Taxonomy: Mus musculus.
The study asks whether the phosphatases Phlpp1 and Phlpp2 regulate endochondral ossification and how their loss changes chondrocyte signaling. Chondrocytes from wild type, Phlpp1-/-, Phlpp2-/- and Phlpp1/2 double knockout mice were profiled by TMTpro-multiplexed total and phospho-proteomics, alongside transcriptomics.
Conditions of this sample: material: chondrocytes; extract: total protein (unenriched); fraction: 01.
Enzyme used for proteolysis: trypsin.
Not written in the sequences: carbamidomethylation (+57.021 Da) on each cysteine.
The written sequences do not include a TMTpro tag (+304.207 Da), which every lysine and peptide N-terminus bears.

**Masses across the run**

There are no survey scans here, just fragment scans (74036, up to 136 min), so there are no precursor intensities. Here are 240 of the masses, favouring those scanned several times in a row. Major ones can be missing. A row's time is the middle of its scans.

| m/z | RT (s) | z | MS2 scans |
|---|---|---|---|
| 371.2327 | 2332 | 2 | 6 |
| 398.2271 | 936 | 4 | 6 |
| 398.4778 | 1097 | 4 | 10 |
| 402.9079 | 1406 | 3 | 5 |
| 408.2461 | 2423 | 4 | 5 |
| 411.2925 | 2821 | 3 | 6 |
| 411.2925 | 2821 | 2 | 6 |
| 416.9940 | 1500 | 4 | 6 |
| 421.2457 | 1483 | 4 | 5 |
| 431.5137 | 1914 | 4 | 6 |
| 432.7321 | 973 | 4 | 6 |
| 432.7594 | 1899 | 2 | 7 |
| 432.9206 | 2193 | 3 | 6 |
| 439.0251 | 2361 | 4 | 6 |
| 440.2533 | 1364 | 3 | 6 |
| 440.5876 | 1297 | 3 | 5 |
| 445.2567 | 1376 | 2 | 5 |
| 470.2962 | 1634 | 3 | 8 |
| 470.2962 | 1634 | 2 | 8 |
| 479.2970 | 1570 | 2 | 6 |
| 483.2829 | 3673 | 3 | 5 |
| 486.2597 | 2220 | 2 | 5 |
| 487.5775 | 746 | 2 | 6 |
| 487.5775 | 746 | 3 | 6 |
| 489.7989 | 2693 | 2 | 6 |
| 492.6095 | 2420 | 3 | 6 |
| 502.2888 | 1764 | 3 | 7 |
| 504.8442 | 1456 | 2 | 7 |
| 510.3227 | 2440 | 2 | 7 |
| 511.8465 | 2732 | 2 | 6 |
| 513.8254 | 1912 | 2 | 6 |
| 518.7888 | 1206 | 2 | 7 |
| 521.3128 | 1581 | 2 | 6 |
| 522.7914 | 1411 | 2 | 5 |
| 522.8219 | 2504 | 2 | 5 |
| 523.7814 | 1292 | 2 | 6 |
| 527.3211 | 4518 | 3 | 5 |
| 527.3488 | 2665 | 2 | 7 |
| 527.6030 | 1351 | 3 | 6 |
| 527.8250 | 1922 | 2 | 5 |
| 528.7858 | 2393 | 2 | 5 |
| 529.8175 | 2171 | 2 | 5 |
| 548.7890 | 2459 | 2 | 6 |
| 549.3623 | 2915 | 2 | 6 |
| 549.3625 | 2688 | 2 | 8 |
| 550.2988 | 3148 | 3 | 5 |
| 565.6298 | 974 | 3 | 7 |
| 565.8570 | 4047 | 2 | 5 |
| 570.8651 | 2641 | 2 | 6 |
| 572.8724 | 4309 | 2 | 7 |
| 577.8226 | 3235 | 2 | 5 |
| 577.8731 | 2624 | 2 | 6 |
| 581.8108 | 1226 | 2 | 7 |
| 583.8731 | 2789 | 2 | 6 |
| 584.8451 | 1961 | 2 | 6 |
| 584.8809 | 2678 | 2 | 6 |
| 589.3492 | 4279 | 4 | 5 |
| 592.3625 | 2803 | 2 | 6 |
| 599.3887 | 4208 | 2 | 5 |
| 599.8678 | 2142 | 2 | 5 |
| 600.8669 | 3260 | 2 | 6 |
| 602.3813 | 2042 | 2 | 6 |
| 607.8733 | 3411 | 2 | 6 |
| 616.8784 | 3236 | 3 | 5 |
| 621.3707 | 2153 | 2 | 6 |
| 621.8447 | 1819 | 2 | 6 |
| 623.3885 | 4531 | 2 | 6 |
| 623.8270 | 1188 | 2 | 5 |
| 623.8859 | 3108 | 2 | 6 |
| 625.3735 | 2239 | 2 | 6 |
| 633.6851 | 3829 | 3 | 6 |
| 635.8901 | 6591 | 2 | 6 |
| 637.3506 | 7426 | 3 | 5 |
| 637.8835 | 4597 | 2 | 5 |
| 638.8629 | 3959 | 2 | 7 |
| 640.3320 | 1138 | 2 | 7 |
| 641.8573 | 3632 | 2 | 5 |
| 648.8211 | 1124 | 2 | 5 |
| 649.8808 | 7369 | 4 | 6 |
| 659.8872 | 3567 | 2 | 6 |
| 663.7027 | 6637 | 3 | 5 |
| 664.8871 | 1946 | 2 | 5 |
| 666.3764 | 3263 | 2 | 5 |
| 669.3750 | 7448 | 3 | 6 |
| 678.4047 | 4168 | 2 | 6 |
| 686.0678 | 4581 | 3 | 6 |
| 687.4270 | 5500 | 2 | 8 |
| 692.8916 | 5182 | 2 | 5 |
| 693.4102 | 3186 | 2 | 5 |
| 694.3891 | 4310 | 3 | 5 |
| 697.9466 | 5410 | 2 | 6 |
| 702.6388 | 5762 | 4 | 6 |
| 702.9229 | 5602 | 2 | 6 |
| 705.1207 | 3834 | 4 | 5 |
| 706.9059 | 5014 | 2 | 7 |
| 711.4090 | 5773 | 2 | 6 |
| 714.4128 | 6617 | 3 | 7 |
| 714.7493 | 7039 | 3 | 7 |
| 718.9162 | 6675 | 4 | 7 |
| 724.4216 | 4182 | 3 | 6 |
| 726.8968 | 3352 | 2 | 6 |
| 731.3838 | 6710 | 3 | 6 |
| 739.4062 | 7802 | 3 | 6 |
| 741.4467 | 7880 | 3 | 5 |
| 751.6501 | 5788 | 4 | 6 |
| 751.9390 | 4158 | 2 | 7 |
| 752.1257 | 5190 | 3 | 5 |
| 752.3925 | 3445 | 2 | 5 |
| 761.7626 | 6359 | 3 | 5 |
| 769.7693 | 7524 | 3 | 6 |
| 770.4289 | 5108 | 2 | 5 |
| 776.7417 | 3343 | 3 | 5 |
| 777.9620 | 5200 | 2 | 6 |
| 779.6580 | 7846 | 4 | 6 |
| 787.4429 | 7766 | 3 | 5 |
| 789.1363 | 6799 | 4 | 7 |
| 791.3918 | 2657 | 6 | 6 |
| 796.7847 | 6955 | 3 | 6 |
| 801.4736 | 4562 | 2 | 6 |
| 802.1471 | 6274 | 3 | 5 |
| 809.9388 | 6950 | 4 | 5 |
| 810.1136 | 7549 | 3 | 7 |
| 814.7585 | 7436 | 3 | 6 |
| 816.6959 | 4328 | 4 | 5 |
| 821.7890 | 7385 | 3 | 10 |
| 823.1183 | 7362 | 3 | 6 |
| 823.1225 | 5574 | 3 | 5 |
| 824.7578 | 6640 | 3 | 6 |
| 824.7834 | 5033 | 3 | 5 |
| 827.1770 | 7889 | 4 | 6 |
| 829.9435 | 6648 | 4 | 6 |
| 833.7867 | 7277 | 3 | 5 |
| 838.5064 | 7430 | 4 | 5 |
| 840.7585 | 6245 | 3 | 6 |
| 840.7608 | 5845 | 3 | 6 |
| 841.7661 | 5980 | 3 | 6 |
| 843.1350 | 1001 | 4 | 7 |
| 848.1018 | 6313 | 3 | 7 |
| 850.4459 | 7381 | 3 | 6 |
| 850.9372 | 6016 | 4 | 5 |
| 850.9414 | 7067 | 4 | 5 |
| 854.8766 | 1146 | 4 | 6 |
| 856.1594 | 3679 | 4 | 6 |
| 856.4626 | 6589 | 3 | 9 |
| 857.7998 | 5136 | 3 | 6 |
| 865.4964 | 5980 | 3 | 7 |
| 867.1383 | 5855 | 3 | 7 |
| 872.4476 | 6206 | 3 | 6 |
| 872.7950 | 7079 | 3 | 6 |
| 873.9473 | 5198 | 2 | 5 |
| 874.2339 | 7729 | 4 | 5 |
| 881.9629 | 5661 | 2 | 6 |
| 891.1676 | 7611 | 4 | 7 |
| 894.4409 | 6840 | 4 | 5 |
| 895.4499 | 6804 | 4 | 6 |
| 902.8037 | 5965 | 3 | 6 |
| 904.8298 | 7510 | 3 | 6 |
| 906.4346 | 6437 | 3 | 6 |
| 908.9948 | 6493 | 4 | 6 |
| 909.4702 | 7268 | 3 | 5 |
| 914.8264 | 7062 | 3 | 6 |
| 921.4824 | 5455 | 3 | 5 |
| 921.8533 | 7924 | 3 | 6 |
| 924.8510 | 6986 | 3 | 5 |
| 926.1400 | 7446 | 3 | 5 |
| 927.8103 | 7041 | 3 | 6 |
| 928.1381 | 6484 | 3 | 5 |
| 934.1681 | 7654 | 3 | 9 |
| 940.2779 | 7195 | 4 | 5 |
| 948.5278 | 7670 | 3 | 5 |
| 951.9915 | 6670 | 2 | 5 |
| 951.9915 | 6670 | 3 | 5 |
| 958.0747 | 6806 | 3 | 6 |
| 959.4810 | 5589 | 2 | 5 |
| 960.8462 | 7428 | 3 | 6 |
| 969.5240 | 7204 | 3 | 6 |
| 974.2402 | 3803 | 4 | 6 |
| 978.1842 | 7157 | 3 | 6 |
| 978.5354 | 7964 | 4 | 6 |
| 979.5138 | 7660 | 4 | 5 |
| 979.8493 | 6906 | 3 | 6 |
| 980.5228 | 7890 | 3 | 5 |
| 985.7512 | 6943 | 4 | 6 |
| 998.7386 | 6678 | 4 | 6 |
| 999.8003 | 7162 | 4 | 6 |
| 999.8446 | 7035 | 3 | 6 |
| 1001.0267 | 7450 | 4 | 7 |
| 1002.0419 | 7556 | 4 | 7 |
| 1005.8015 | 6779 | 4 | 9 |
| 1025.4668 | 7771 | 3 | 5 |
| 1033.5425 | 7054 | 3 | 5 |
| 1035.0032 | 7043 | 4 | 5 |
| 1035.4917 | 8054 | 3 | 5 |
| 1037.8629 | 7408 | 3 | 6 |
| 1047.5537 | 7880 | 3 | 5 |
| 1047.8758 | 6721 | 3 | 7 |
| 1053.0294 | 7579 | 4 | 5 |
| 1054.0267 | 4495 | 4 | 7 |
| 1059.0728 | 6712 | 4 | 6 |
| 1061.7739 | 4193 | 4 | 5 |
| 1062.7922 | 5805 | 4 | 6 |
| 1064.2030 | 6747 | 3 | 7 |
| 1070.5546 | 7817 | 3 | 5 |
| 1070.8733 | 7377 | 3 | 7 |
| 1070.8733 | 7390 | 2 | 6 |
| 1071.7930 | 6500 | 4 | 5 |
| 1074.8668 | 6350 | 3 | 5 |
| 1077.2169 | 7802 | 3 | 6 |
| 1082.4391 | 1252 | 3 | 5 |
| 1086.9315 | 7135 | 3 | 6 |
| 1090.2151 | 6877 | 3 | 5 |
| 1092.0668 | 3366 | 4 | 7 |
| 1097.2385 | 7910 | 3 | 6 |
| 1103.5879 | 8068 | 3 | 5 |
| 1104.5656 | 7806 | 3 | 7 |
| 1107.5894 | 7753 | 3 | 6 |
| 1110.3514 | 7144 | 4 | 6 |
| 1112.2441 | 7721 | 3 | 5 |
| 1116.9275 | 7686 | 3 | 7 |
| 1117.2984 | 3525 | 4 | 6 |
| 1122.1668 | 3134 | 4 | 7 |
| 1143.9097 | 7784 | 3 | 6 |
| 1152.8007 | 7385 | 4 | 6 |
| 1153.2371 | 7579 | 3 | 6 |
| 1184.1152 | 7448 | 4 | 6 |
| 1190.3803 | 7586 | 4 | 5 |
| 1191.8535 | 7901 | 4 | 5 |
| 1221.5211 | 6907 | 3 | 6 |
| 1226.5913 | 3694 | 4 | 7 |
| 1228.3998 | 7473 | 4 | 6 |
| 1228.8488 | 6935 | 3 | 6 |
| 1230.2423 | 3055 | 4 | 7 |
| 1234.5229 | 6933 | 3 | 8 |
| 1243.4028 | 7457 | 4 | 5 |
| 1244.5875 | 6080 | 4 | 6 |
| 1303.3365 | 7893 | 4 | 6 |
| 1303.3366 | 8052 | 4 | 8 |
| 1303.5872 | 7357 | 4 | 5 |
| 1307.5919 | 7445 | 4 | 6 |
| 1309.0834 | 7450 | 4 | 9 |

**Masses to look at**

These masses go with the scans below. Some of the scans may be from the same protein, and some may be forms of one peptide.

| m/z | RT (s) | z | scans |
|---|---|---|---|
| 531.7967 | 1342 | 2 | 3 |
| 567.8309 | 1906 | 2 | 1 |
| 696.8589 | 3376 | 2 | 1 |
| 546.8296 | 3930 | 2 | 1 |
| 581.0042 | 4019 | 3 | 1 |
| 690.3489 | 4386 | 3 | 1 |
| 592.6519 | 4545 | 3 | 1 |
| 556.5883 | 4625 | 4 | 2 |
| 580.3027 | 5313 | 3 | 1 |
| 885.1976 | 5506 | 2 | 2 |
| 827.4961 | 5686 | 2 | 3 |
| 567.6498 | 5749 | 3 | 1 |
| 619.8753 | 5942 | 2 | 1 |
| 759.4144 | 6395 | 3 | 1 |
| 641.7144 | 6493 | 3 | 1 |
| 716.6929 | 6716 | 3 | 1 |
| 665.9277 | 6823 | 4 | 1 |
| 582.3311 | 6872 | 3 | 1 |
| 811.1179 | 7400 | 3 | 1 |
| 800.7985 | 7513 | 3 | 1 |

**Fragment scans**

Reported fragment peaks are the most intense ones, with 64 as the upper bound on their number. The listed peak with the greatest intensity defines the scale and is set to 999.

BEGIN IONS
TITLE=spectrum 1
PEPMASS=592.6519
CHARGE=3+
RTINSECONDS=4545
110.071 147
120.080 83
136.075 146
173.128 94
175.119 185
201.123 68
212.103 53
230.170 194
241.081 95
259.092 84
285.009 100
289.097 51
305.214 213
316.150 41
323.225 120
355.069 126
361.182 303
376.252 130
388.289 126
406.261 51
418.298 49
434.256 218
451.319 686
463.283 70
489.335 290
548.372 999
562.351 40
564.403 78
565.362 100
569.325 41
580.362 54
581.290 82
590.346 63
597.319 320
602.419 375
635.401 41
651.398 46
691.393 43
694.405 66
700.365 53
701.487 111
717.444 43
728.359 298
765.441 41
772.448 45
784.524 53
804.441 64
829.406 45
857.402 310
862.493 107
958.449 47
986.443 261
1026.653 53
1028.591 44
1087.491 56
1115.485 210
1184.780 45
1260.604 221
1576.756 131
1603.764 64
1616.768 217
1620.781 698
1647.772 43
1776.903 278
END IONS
Matched peaks:
451.319 → y(1) +K
548.372 → y(2) +P
434.256 → b(1) +E
597.319 → b(2) +Y
728.359 → b(3) +M
857.402 → b(4) +E
986.443 → b(5) +E
1115.485 → b(6) +E
406.261 → a(1)
569.325 → a(2)
700.365 → a(3)
829.406 → a(4)
958.449 → a(5)
1087.491 → a(6)
136.075 → immonium Y
305.214 → whole tag
Candidates, best first:
* EYMEEEIPK, probability 99%
Protein: Transformation/transcription domain-associated protein (Trrap, A0A1D5RLL4)

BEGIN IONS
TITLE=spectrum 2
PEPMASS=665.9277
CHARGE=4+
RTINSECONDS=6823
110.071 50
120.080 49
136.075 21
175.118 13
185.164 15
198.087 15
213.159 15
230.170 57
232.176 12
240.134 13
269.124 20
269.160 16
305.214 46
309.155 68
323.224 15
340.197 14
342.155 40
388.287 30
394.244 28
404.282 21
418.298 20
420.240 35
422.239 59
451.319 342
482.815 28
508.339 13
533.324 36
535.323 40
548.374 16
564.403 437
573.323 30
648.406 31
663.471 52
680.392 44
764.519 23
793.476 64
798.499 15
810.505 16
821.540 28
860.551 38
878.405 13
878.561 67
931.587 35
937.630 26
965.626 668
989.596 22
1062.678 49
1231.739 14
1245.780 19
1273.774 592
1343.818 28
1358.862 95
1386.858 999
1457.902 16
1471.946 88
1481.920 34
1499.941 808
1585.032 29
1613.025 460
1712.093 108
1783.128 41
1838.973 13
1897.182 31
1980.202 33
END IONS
Matched peaks:
451.319 → y(1) +K
564.403 → y(2) +L
663.471 → y(3) +V
764.519 → y(4) +T
821.540 → y(5) +G
878.561 → y(6) +G
420.240 → b(1) +D
533.324 → b(2) +L
965.626 → b(3) +K
1062.678 → b(4) +P
1273.774 → b(6) +PN
1386.858 → b(7) +L
1499.941 → b(8) +L
1613.025 → b(9) +L
1712.093 → b(10) +V
1783.128 → b(11) +A
1897.182 → b(13) +GG
860.551 → y(6)-H2O
931.587 → y(7)-H2O
1481.920 → b(8)-H2O
798.499 → b(9)-NH3++
1980.202 → b(14)-H2O
937.630 → a(3)
1245.780 → a(6)
1358.862 → a(7)
1471.946 → a(8)
1585.032 → a(9)
185.164 → internal LV-CO
213.159 → internal LV
309.155 → internal PPN
422.239 → internal PPNL
535.323 → internal PPNLL
648.406 → internal PPNLLL
305.214 → whole tag
Candidates, best first:
* DLKPPNLLLVAGGTVLK, probability 99%
Protein: Mitogen-activated protein kinase kinase kinase 7 (Map3k7, Q62073)

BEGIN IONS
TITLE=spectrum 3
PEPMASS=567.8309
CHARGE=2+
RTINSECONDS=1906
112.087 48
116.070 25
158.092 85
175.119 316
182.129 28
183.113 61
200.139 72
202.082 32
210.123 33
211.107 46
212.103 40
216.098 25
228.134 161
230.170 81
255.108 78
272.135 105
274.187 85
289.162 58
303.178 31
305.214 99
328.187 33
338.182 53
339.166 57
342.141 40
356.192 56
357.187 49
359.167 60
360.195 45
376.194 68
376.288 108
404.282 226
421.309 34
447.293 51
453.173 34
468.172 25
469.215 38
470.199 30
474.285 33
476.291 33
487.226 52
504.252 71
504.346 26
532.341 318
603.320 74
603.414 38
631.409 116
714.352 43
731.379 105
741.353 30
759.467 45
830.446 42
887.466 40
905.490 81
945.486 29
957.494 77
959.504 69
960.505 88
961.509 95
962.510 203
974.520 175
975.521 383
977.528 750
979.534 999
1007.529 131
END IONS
Matched peaks:
175.119 → y(1) +R
289.162 → y(2) +N
376.194 → y(3) +S
504.252 → y(4) +Q
603.320 → y(5) +V
731.379 → y(6) +Q
404.282 → b(1) +V
532.341 → b(2) +Q
631.409 → b(3) +V
759.467 → b(4) +Q
158.092 → y(1)-NH3
272.135 → y(2)-NH3
359.167 → y(3)-NH3
487.226 → y(4)-NH3
714.352 → y(6)-NH3
357.187 → y(6)-H2O++
376.288 → a(1)
504.346 → a(2)
603.414 → a(3)
356.192 → internal QVQ
112.087 → immonium R-NH3
305.214 → whole tag
Candidates, best first:
* VQVQSNR, probability 99%
Protein: Microtubule-actin cross-linking factor 1, isoforms 1/2/3/4 (Macf1, Q9QXZ0)

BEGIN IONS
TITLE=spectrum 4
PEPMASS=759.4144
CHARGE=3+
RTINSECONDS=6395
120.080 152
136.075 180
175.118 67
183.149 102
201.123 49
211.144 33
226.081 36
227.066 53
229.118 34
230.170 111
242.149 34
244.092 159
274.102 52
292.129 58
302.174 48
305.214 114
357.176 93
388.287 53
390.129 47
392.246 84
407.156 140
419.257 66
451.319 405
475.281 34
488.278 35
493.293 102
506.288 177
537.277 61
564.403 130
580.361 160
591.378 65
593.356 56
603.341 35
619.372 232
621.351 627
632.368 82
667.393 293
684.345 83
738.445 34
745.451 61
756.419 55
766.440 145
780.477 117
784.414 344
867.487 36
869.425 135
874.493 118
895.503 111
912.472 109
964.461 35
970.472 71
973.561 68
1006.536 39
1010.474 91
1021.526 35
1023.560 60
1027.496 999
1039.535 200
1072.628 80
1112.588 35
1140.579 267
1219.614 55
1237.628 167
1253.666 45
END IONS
Matched peaks:
451.319 → y(1) +K
580.361 → y(2) +E
667.393 → y(3) +S
780.477 → y(4) +L
895.503 → y(5) +D
1023.560 → y(6) +Q
392.246 → b(1) +S
493.293 → b(2) +T
621.351 → b(3) +Q
784.414 → b(4) +Y
912.472 → b(5) +Q
1027.496 → b(6) +D
1140.579 → b(7) +L
1253.666 → b(8) +L
1006.536 → y(6)-NH3
475.281 → b(2)-H2O
603.341 → b(3)-H2O
1010.474 → b(6)-NH3
593.356 → a(3)
756.419 → a(4)
1112.588 → a(7)
201.123 → internal LS
229.118 → internal DL
242.149 → internal LQ
244.092 → internal QD
292.129 → internal QY
357.176 → internal QDL
407.156 → internal YQD
136.075 → immonium Y
305.214 → whole tag
Candidates, best first:
* STQYQDLLQDLSEK, probability 99%
Protein: Microtubule-actin cross-linking factor 1, isoforms 1/2/3/4 (Macf1, Q9QXZ0)
Another precursor seems to contribute: QAQIEVVPSASALIIK (3+), giving y(2) 564.403, b(3) 632.368, b(4) 745.451, b(5) 874.493, b(6) 973.561, b(7) 1072.628

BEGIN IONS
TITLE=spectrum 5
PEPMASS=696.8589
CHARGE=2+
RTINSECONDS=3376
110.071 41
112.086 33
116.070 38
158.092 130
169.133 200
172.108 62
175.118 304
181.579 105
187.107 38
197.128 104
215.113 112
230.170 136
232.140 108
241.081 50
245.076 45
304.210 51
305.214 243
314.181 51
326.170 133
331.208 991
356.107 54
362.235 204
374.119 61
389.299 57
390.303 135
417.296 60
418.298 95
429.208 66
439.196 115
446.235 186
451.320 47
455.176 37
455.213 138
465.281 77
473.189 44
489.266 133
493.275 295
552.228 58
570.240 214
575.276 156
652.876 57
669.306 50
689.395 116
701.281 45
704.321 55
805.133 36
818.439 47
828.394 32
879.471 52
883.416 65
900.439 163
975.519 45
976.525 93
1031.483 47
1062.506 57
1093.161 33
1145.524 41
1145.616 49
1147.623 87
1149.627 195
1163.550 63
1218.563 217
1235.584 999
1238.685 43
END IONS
Matched peaks:
175.118 → y(1) +R
232.140 → y(2) +G
331.208 → y(3) +V
446.235 → y(4) +D
575.276 → y(5) +E
704.321 → y(6) +E
900.439 → y(8) +PV
1031.483 → y(9) +M
362.235 → b(1) +G
493.275 → b(2) +M
689.395 → b(4) +PV
818.439 → b(5) +E
1062.506 → b(7) +ED
158.092 → y(1)-NH3
215.113 → y(2)-NH3
314.181 → y(3)-NH3
429.208 → y(4)-NH3
883.416 → y(8)-NH3
465.281 → a(2)
169.133 → internal PV-CO
197.128 → internal PV
245.076 → internal ED
326.170 → internal PVE
356.107 → internal EED-H2O
374.119 → internal EED
455.213 → internal PVEE
473.189 → internal VEED
570.240 → internal PVEED
669.306 → internal PVEEDV
112.086 → immonium R-NH3
305.214 → whole tag
Candidates, best first:
* GMPVEEDVGR, probability 99%
Protein: Sodium-coupled neutral amino acid transporter 7 (Slc38a7, Q8BWH0)

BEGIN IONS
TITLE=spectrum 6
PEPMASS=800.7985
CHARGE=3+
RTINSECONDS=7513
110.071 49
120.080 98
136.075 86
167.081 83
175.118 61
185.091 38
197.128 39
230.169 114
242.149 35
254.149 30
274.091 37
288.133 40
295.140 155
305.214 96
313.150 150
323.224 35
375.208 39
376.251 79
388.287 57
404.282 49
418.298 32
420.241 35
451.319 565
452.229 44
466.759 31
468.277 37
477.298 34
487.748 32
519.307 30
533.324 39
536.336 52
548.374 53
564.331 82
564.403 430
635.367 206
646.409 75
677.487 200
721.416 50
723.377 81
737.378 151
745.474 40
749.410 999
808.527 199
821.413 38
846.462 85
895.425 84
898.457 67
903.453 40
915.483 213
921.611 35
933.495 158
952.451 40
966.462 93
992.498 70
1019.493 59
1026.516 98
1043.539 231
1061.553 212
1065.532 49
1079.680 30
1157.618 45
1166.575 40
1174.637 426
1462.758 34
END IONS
Matched peaks:
451.319 → y(1) +K
564.403 → y(2) +L
677.487 → y(3) +I
808.527 → y(4) +M
921.611 → y(5) +L
1079.680 → y(7) +GT
376.251 → b(1) +A
477.298 → b(2) +T
564.331 → b(3) +S
635.367 → b(4) +A
749.410 → b(5) +N
846.462 → b(6) +P
933.495 → b(7) +S
1061.553 → b(8) +Q
1174.637 → b(9) +L
915.483 → b(7)-H2O
1043.539 → b(8)-H2O
1157.618 → b(9)-NH3
1462.758 → b(12)-NH3
536.336 → a(3)
721.416 → a(5)
167.081 → internal PS-H2O
185.091 → internal PS
242.149 → internal QL
295.140 → internal PSQ-H2O
313.150 → internal PSQ
120.080 → immonium F
305.214 → whole tag
Candidates, best first:
* ATSANPSQLFGTLMILK, probability 99%
Protein: Transformation/transcription domain-associated protein (Trrap, A0A1D5RLL4)

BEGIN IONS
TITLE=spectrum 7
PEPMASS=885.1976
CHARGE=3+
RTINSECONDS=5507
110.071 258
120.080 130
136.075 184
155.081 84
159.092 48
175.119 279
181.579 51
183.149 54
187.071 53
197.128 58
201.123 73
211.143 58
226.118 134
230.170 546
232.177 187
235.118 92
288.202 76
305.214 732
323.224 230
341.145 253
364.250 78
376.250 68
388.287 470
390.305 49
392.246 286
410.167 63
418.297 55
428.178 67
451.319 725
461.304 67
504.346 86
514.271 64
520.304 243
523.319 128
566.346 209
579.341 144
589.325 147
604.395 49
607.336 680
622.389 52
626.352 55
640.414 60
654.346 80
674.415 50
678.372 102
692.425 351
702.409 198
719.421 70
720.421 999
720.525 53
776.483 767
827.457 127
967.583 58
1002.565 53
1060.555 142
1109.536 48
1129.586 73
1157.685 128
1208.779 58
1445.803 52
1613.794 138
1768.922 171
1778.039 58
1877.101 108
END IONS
Matched peaks:
451.319 → y(1) +K
566.346 → y(2) +D
776.483 → y(4) +PI
1208.779 → y(5) +K
640.414 → y(6)++ +A
392.246 → b(1) +S
520.304 → b(2) +Q
607.336 → b(3) +S
720.421 → b(4) +L
1060.555 → b(8)
1877.101 → b(13)
589.325 → b(3)-H2O
702.409 → b(4)-H2O
1129.586 → b(9)-H2O
364.250 → a(1)
579.341 → a(3)
692.425 → a(4)
155.081 → internal PG
183.149 → internal LP-CO
187.071 → internal AD
201.123 → internal SL
211.143 → internal LP
226.118 → internal PGA
341.145 → internal PGAD
428.178 → internal PGADS
504.346 → internal AK
305.214 → whole tag
Candidates, best first:
* SQSLPGADSLLAKPIDK at M+1, probability 99%
Protein: Transformation/transcription domain-associated protein (Trrap, A0A1D5RLL4)

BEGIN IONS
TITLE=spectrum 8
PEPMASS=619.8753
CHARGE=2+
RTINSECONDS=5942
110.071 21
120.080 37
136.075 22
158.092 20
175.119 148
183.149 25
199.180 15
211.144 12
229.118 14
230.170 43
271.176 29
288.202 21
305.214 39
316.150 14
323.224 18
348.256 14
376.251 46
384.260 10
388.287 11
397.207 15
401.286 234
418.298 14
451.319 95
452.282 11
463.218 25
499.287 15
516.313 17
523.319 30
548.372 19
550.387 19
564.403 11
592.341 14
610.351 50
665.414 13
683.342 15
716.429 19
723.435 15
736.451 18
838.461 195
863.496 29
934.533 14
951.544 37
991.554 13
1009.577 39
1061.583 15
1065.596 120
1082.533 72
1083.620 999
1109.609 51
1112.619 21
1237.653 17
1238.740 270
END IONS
Matched peaks:
175.119 → y(1) +R
288.202 → y(2) +I
401.286 → y(3) +I
516.313 → y(4) +D
716.429 → y(6) +SI
863.496 → y(7) +F
376.251 → b(1) +A
523.319 → b(2) +F
610.351 → b(3) +S
723.435 → b(4) +I
838.461 → b(5) +D
951.544 → b(6) +I
158.092 → y(1)-NH3
271.176 → y(2)-NH3
384.260 → y(3)-NH3
499.287 → y(4)-NH3
592.341 → b(3)-H2O
348.256 → a(1)
1238.740 → precursor
316.150 → internal SID
463.218 → internal FSID
120.080 → immonium F
305.214 → whole tag
Candidates, best first:
* AFSIDIIR, probability 99%
Protein: Microtubule-actin cross-linking factor 1, isoforms 1/2/3/4 (Macf1, Q9QXZ0)

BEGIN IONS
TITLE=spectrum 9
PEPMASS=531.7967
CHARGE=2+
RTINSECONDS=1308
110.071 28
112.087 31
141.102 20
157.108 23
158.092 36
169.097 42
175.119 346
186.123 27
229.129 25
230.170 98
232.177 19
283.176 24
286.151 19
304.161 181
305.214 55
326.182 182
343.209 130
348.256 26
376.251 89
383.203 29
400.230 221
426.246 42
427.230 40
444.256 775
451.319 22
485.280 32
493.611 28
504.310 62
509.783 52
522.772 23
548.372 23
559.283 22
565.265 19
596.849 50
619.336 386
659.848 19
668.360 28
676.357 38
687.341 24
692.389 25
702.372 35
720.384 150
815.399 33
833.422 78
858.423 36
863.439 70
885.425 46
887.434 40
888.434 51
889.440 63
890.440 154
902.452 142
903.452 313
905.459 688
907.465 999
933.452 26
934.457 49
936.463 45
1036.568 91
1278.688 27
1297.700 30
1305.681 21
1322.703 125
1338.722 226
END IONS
Matched peaks:
175.119 → y(1) +R
343.209 → y(3) +PA
444.256 → y(4) +T
559.283 → y(5) +D
687.341 → y(6) +Q
376.251 → b(1) +A
504.310 → b(2) +Q
619.336 → b(3) +D
720.384 → b(4) +T
157.108 → y(1)-H2O
158.092 → y(1)-NH3
229.129 → y(2)-NH3
326.182 → y(3)-NH3
426.246 → y(4)-H2O
427.230 → y(4)-NH3
702.372 → b(4)-H2O
348.256 → a(1)
692.389 → a(4)
112.087 → immonium R-NH3
305.214 → whole tag
Candidates, best first:
* AQDTPAR, probability 98%
Protein: Transformation/transcription domain-associated protein (Trrap, A0A1D5RLL4)

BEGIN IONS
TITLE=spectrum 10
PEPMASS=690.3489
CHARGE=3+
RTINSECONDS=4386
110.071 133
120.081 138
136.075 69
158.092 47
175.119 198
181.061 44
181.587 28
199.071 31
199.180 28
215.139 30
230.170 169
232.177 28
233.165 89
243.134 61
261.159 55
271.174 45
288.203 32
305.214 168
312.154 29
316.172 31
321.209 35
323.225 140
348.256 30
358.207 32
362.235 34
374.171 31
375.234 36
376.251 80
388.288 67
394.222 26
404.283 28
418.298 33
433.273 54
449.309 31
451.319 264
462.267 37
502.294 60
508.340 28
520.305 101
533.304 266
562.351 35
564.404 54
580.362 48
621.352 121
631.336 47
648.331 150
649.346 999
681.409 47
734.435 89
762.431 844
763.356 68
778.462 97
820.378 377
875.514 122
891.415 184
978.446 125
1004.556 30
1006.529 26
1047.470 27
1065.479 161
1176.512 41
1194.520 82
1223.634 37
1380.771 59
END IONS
Matched peaks:
175.119 → y(1) +R
288.203 → y(2) +L
375.234 → y(3) +S
462.267 → y(4) +S
533.304 → y(5) +A
648.331 → y(6) +D
763.356 → y(7) +D
820.378 → y(8) +G
891.415 → y(9) +A
978.446 → y(10) +S
1065.479 → y(11) +S
1194.520 → y(12) +E
376.251 → b(1) +A
433.273 → b(2) +G
520.305 → b(3) +S
649.346 → b(4) +E
762.431 → b(5) +L
875.514 → b(6) +L
1004.556 → b(7) +E
158.092 → y(1)-NH3
271.174 → y(2)-NH3
358.207 → y(3)-NH3
1047.470 → y(11)-H2O
1176.512 → y(12)-H2O
502.294 → b(3)-H2O
631.336 → b(4)-H2O
348.256 → a(1)
621.352 → a(4)
734.435 → a(5)
215.139 → internal EL-CO
243.134 → internal EL
305.214 → whole tag
Candidates, best first:
* AGSELLESSAGDDASSLR, probability 99%
Protein: Microtubule-actin cross-linking factor 1, isoforms 1/2/3/4 (Macf1, Q9QXZ0)

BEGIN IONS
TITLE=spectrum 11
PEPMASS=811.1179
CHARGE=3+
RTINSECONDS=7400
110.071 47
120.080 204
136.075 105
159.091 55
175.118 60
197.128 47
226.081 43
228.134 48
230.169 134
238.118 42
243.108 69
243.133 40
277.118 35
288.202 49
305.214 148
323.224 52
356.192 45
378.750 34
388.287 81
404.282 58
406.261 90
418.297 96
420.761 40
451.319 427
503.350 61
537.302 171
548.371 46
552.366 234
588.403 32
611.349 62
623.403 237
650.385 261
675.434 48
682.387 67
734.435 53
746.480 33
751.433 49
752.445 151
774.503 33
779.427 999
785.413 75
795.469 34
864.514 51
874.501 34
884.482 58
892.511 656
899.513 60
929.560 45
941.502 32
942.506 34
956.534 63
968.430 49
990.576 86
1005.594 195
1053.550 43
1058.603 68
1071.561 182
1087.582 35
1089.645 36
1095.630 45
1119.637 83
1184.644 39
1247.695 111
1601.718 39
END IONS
Matched peaks:
451.319 → y(1) +K
552.366 → y(2) +T
623.403 → y(3) +A
752.445 → y(4) +E
899.513 → y(5) +F
956.534 → y(6) +G
1071.561 → y(7) +D
1184.644 → y(8) +L
406.261 → b(1) +T
537.302 → b(2) +M
650.385 → b(3) +L
779.427 → b(4) +E
892.511 → b(5) +L
1005.594 → b(6) +L
1119.637 → b(7) +N
1247.695 → b(8) +Q
734.435 → y(4)-H2O
1053.550 → y(7)-H2O
874.501 → b(5)-H2O
751.433 → a(4)
864.514 → a(5)
228.134 → internal LN
243.108 → internal NQ
243.133 → internal LE
277.118 → internal FE
356.192 → internal LNQ
120.080 → immonium F
305.214 → whole tag
Candidates, best first:
* TMLELLNQLDGFEATK, probability 99%
Protein: 26S proteasome regulatory subunit 8 (Psmc5, P62196)

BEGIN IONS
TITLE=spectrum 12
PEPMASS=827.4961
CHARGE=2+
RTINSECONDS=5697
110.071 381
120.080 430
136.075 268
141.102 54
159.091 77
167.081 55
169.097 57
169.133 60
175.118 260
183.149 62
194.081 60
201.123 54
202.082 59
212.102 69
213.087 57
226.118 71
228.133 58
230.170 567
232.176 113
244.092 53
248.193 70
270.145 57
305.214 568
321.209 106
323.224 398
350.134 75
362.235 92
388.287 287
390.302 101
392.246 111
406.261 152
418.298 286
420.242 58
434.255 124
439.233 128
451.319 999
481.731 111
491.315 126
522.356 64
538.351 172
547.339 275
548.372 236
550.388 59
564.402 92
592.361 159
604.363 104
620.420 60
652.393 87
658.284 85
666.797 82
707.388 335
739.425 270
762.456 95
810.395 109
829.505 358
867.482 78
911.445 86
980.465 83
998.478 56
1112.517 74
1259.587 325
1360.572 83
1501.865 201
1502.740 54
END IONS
Matched peaks: no assignments
Candidates, best first: unidentified

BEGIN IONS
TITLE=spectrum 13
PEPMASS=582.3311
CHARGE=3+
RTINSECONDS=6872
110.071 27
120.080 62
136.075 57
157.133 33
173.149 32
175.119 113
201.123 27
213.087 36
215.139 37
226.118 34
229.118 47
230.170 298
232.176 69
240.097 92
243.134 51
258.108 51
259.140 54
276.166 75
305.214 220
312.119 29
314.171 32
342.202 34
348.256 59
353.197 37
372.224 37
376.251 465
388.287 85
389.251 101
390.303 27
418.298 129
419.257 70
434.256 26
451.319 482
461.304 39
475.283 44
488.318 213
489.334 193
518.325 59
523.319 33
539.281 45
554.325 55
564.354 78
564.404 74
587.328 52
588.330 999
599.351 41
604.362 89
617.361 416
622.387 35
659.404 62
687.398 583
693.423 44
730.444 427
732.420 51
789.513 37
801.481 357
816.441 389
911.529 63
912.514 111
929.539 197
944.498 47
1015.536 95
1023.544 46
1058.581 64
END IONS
Matched peaks:
175.119 → y(1) +R
276.166 → y(2) +T
389.251 → y(3) +L
488.318 → y(4) +V
617.361 → y(5) +E
730.444 → y(6) +I
801.481 → y(7) +A
929.539 → y(8) +Q
1058.581 → y(9) +E
376.251 → b(1) +A
588.330 → b(3) +PD
687.398 → b(4) +V
816.441 → b(5) +E
944.498 → b(6) +Q
1015.536 → b(7) +A
259.140 → y(2)-NH3
372.224 → y(3)-NH3
599.351 → y(5)-H2O
911.529 → y(8)-H2O
912.514 → y(8)-NH3
348.256 → a(1)
659.404 → a(4)
201.123 → internal VE-CO
213.087 → internal PD
215.139 → internal LT
229.118 → internal VE
240.097 → internal EQ-H2O
243.134 → internal IE
258.108 → internal EQ
314.171 → internal AIE
342.202 → internal IEV
305.214 → whole tag
Candidates, best first:
* APDVEQAIEVLTR, probability 99%
Protein: Homeobox protein cut-like (Cux1, Q5BL05)

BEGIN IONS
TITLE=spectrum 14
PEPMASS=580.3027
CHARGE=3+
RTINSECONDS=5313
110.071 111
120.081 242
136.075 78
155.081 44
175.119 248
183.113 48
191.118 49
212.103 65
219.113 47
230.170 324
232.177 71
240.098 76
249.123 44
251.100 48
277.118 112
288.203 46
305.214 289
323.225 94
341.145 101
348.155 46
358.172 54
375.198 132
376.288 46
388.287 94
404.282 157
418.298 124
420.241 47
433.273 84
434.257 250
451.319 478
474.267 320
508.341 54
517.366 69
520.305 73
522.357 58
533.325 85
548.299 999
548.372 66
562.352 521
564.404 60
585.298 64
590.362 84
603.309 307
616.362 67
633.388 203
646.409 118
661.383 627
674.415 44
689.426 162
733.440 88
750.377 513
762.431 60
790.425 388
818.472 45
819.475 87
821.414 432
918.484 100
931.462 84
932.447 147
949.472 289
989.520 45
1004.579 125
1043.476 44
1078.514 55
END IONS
Matched peaks:
175.119 → y(1) +R
375.198 → y(3) +AE
474.267 → y(4) +V
603.309 → y(5) +E
750.377 → y(6) +F
821.414 → y(7) +A
949.472 → y(8) +Q
1078.514 → y(9) +E
434.257 → b(1) +E
548.299 → b(2) +N
661.383 → b(3) +L
790.425 → b(4) +E
918.484 → b(5) +Q
989.520 → b(6) +A
358.172 → y(3)-NH3
585.298 → y(5)-H2O
931.462 → y(8)-H2O
932.447 → y(8)-NH3
520.305 → a(2)
633.388 → a(3)
762.431 → a(4)
191.118 → internal AF-CO
219.113 → internal AF
249.123 → internal FE-CO
277.118 → internal FE
348.155 → internal AFE
120.081 → immonium F
305.214 → whole tag
Candidates, best first:
* ENLEQAFEVAER, probability 99%
Protein: Microtubule-actin cross-linking factor 1, isoforms 1/2/3/4 (Macf1, Q9QXZ0)

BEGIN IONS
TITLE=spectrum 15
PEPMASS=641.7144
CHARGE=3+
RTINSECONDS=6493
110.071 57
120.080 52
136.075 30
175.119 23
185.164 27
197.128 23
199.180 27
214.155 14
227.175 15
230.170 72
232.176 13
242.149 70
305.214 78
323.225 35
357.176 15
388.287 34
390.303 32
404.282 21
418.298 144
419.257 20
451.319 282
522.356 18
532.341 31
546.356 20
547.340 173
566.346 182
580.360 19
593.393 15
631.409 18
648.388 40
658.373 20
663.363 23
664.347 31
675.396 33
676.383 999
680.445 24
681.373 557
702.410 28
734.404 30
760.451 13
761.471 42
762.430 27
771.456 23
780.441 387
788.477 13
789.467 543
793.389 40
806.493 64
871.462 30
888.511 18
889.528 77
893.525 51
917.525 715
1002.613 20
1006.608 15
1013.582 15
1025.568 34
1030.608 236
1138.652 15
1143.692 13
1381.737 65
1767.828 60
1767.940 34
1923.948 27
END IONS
Matched peaks:
451.319 → y(1) +K
566.346 → y(2) +D
681.373 → y(3) +N[Deamidated]
780.441 → y(4) +V
893.525 → y(5) +I
1006.608 → y(6) +L
418.298 → b(1) +I
547.340 → b(2) +E
676.383 → b(3) +E
789.467 → b(4) +L
917.525 → b(5) +Q
1030.608 → b(6) +L
1143.692 → b(7) +I
663.363 → y(3)-H2O
664.347 → y(3)-NH3
762.430 → y(4)-H2O
658.373 → b(3)-H2O
771.456 → b(4)-H2O
1013.582 → b(6)-NH3
390.303 → a(1)
648.388 → a(3)
761.471 → a(4)
889.528 → a(5)
1002.613 → a(6)
199.180 → internal LI-CO
214.155 → internal LQ-CO
227.175 → internal LI
242.149 → internal LQ
305.214 → whole tag
Candidates, best first:
* IEELQLIVN[Deamidated]DK, probability 99%
Protein: 26S proteasome regulatory subunit 8 (Psmc5, P62196)

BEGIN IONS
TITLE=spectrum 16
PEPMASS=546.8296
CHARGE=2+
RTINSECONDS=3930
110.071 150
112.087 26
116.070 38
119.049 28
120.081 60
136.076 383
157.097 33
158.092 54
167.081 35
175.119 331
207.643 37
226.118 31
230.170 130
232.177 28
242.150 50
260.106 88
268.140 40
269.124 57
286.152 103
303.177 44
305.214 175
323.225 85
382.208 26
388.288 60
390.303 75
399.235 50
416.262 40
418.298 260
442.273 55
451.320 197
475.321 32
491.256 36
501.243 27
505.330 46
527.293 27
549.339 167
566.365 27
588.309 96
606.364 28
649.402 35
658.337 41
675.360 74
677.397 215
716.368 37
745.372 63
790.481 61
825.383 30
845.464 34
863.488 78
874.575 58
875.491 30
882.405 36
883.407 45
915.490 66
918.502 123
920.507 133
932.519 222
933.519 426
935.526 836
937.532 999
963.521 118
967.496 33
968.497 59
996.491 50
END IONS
Matched peaks: no assignments
Candidates, best first: no confident match

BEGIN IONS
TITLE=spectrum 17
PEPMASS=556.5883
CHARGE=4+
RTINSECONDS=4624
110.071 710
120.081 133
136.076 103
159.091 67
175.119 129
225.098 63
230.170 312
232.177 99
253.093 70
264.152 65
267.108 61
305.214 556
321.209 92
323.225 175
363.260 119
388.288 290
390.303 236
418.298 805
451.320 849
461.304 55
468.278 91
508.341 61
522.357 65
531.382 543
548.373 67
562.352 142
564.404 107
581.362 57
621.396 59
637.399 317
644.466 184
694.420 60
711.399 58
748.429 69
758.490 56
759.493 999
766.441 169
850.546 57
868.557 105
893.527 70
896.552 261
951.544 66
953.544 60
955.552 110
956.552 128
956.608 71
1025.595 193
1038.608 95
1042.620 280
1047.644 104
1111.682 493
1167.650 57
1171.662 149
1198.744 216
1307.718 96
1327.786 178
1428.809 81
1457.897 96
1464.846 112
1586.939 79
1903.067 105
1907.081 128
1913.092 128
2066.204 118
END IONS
Matched peaks:
451.320 → y(1) +K
637.399 → y(2) +W
766.441 → y(3) +E
1198.744 → y(4) +K
1327.786 → y(5) +E
1464.846 → y(6) +H
418.298 → b(1) +I
531.382 → b(2) +I
644.466 → b(3) +L
759.493 → b(4) +D
896.552 → b(5) +H
1025.595 → b(6) +E
1457.897 → b(7) +K
1586.939 → b(8) +E
748.429 → y(3)-H2O
390.303 → a(1)
868.557 → a(5)
225.098 → internal DH-CO
253.093 → internal DH
267.108 → internal HE
562.352 → internal EK
110.071 → immonium H
159.091 → immonium W
305.214 → whole tag
Candidates, best first:
* IILDHEKEWK, probability 99%
Protein: Arginine--tRNA ligase, cytoplasmic (Rars1, Q9D0I9)

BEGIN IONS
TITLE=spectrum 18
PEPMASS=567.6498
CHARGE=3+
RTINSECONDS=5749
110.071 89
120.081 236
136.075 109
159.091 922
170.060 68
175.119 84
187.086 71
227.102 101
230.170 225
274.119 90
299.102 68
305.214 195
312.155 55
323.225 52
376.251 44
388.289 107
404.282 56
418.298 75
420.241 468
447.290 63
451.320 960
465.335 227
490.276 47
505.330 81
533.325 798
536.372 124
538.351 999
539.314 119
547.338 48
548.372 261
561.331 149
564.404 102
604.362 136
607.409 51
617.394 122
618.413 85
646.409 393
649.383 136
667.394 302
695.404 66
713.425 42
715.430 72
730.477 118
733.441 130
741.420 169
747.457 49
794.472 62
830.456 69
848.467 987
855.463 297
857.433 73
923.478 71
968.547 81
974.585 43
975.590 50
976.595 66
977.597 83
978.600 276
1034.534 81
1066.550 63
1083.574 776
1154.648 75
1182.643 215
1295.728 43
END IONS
Matched peaks:
451.320 → y(1) +K
538.351 → y(2) +S
667.394 → y(3) +E
420.241 → b(1) +D
533.325 → b(2) +L
646.409 → b(3) +I
733.441 → b(4) +S
848.467 → b(5) +D
649.383 → y(3)-H2O
715.430 → b(4)-H2O
830.456 → b(5)-H2O
505.330 → a(2)
618.413 → a(3)
159.091 → immonium W
305.214 → whole tag
Candidates, best first:
* DLISDWESK, probability 99%
Protein: Microtubule-actin cross-linking factor 1, isoforms 1/2/3/4 (Macf1, Q9QXZ0)

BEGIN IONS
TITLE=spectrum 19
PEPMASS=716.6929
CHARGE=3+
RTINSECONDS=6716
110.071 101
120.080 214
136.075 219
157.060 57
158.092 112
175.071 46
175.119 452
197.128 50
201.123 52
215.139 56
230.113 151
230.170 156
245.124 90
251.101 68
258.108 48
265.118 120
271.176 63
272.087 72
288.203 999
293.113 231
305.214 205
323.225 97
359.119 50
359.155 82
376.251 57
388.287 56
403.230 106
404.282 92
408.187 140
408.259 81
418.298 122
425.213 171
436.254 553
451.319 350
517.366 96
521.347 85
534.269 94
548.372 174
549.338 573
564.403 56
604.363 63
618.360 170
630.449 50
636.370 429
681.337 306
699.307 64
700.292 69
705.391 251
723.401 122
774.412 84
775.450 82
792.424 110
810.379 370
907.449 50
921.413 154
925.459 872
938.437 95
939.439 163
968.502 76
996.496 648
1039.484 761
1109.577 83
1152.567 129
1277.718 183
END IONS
Matched peaks:
175.119 → y(1) +R
288.203 → y(2) +L
403.230 → y(3) +D
534.269 → y(4) +M
681.337 → y(5) +F
810.379 → y(6) +E
938.437 → y(7) +Q
1039.484 → y(8) +T
1152.567 → y(9) +I
436.254 → b(1) +M
549.338 → b(2) +I
636.370 → b(3) +S
723.401 → b(4) +S
925.459 → b(6) +SD
996.496 → b(7) +A
1109.577 → b(8) +I
158.092 → y(1)-NH3
271.176 → y(2)-NH3
921.413 → y(7)-NH3
618.360 → b(3)-H2O
705.391 → b(4)-H2O
792.424 → b(5)-H2O
907.449 → b(6)-H2O
408.259 → a(1)
521.347 → a(2)
968.502 → a(7)
157.060 → internal SS-H2O
175.071 → internal SS
197.128 → internal IT-H2O
201.123 → internal IS
215.139 → internal IT
230.113 → internal TQ
258.108 → internal QE
359.155 → internal TQE
120.080 → immonium F
305.214 → whole tag
Candidates, best first:
* MISSSDAITQEFMDLR, probability 99%
Protein: Microtubule-actin cross-linking factor 1, isoforms 1/2/3/4 (Macf1, Q9QXZ0)

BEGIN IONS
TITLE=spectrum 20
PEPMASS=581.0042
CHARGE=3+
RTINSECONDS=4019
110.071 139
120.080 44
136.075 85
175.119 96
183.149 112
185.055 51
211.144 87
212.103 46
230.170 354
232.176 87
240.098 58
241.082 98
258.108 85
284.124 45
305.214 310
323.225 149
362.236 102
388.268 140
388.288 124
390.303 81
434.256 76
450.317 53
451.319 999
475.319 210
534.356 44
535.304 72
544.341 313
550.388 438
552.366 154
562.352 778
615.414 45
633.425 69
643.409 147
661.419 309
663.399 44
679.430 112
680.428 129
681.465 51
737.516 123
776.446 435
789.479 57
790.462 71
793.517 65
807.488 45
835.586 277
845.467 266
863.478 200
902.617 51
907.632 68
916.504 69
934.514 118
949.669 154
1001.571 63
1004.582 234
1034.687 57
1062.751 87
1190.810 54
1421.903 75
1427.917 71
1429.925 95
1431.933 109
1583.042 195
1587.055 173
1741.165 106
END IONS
Matched peaks:
451.319 → y(1) +K
550.388 → y(2) +V
679.430 → y(3) +E
807.488 → y(4) +Q
362.236 → b(1) +G
475.319 → b(2) +L
562.352 → b(3) +S
661.419 → b(4) +V
776.446 → b(5) +D
863.478 → b(6) +S
934.514 → b(7) +A
789.479 → y(4)-H2O
790.462 → y(4)-NH3
544.341 → b(3)-H2O
643.409 → b(4)-H2O
845.467 → b(6)-H2O
916.504 → b(7)-H2O
534.356 → a(3)
633.425 → a(4)
240.098 → internal QE-H2O
258.108 → internal QE
305.214 → whole tag
Candidates, best first:
* GLSVDSAQEVK, probability 99%
Protein: Transformation/transcription domain-associated protein (Trrap, A0A1D5RLL4)
Another precursor seems to contribute: KVLIQTK (3+), giving y(2) 552.366, y(3) 680.428, b(3) 949.669, b(4) 1062.751, b(5) 1190.810

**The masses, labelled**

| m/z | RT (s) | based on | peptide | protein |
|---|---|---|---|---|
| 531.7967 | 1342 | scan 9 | AQDTPAR | Trrap |
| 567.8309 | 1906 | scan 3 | VQVQSNR | Macf1 |
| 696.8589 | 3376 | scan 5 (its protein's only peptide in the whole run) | GMPVEEDVGR | Slc38a7 (rests on one peptide) |
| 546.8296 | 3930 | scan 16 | no label | - |
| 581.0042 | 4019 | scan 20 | GLSVDSAQEVK | Trrap |
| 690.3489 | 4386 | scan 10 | AGSELLESSAGDDASSLR | Macf1 |
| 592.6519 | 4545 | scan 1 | EYMEEEIPK | Trrap |
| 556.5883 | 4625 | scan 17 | IILDHEKEWK | Rars1 |
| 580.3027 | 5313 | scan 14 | ENLEQAFEVAER | Macf1 |
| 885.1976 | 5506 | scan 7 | SQSLPGADSLLAKPIDK at M+1 | Trrap |
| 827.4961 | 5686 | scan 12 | no label | - |
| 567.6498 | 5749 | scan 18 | DLISDWESK | Macf1 |
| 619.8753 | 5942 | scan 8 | AFSIDIIR | Macf1 |
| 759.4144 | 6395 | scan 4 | STQYQDLLQDLSEK | Macf1 |
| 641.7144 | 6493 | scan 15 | IEELQLIVN[Deamidated]DK | Psmc5 |
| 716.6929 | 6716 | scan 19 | MISSSDAITQEFMDLR | Macf1 |
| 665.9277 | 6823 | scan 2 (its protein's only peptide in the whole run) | DLKPPNLLLVAGGTVLK | Map3k7 (rests on one peptide) |
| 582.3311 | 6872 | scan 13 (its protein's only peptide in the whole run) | APDVEQAIEVLTR | Cux1 (rests on one peptide) |
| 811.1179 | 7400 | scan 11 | TMLELLNQLDGFEATK | Psmc5 |
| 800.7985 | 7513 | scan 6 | ATSANPSQLFGTLMILK | Trrap |

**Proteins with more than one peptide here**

- Scans 1, 6, 7, 9 and 20: 5 peptides of Transformation/transcription domain-associated protein (Trrap, A0A1D5RLL4). These scans cover residues 1010-1016, 1735-1743, 2048-2058, 2074-2090 and 2259-2275 of its 3859 residues.
- Scans 3, 4, 8, 10, 14, 18 and 19: 7 peptides of Microtubule-actin cross-linking factor 1, isoforms 1/2/3/4 (Macf1, Q9QXZ0). These scans cover residues 246-264, 1374-1389, 4333-4341, 4649-4662, 5675-5682 and 6242-6259 of its 7354 residues.
- Scans 11 and 15: 2 peptides of 26S proteasome regulatory subunit 8 (Psmc5, P62196). These scans cover residues 28-38 and 272-287 of its 406 residues.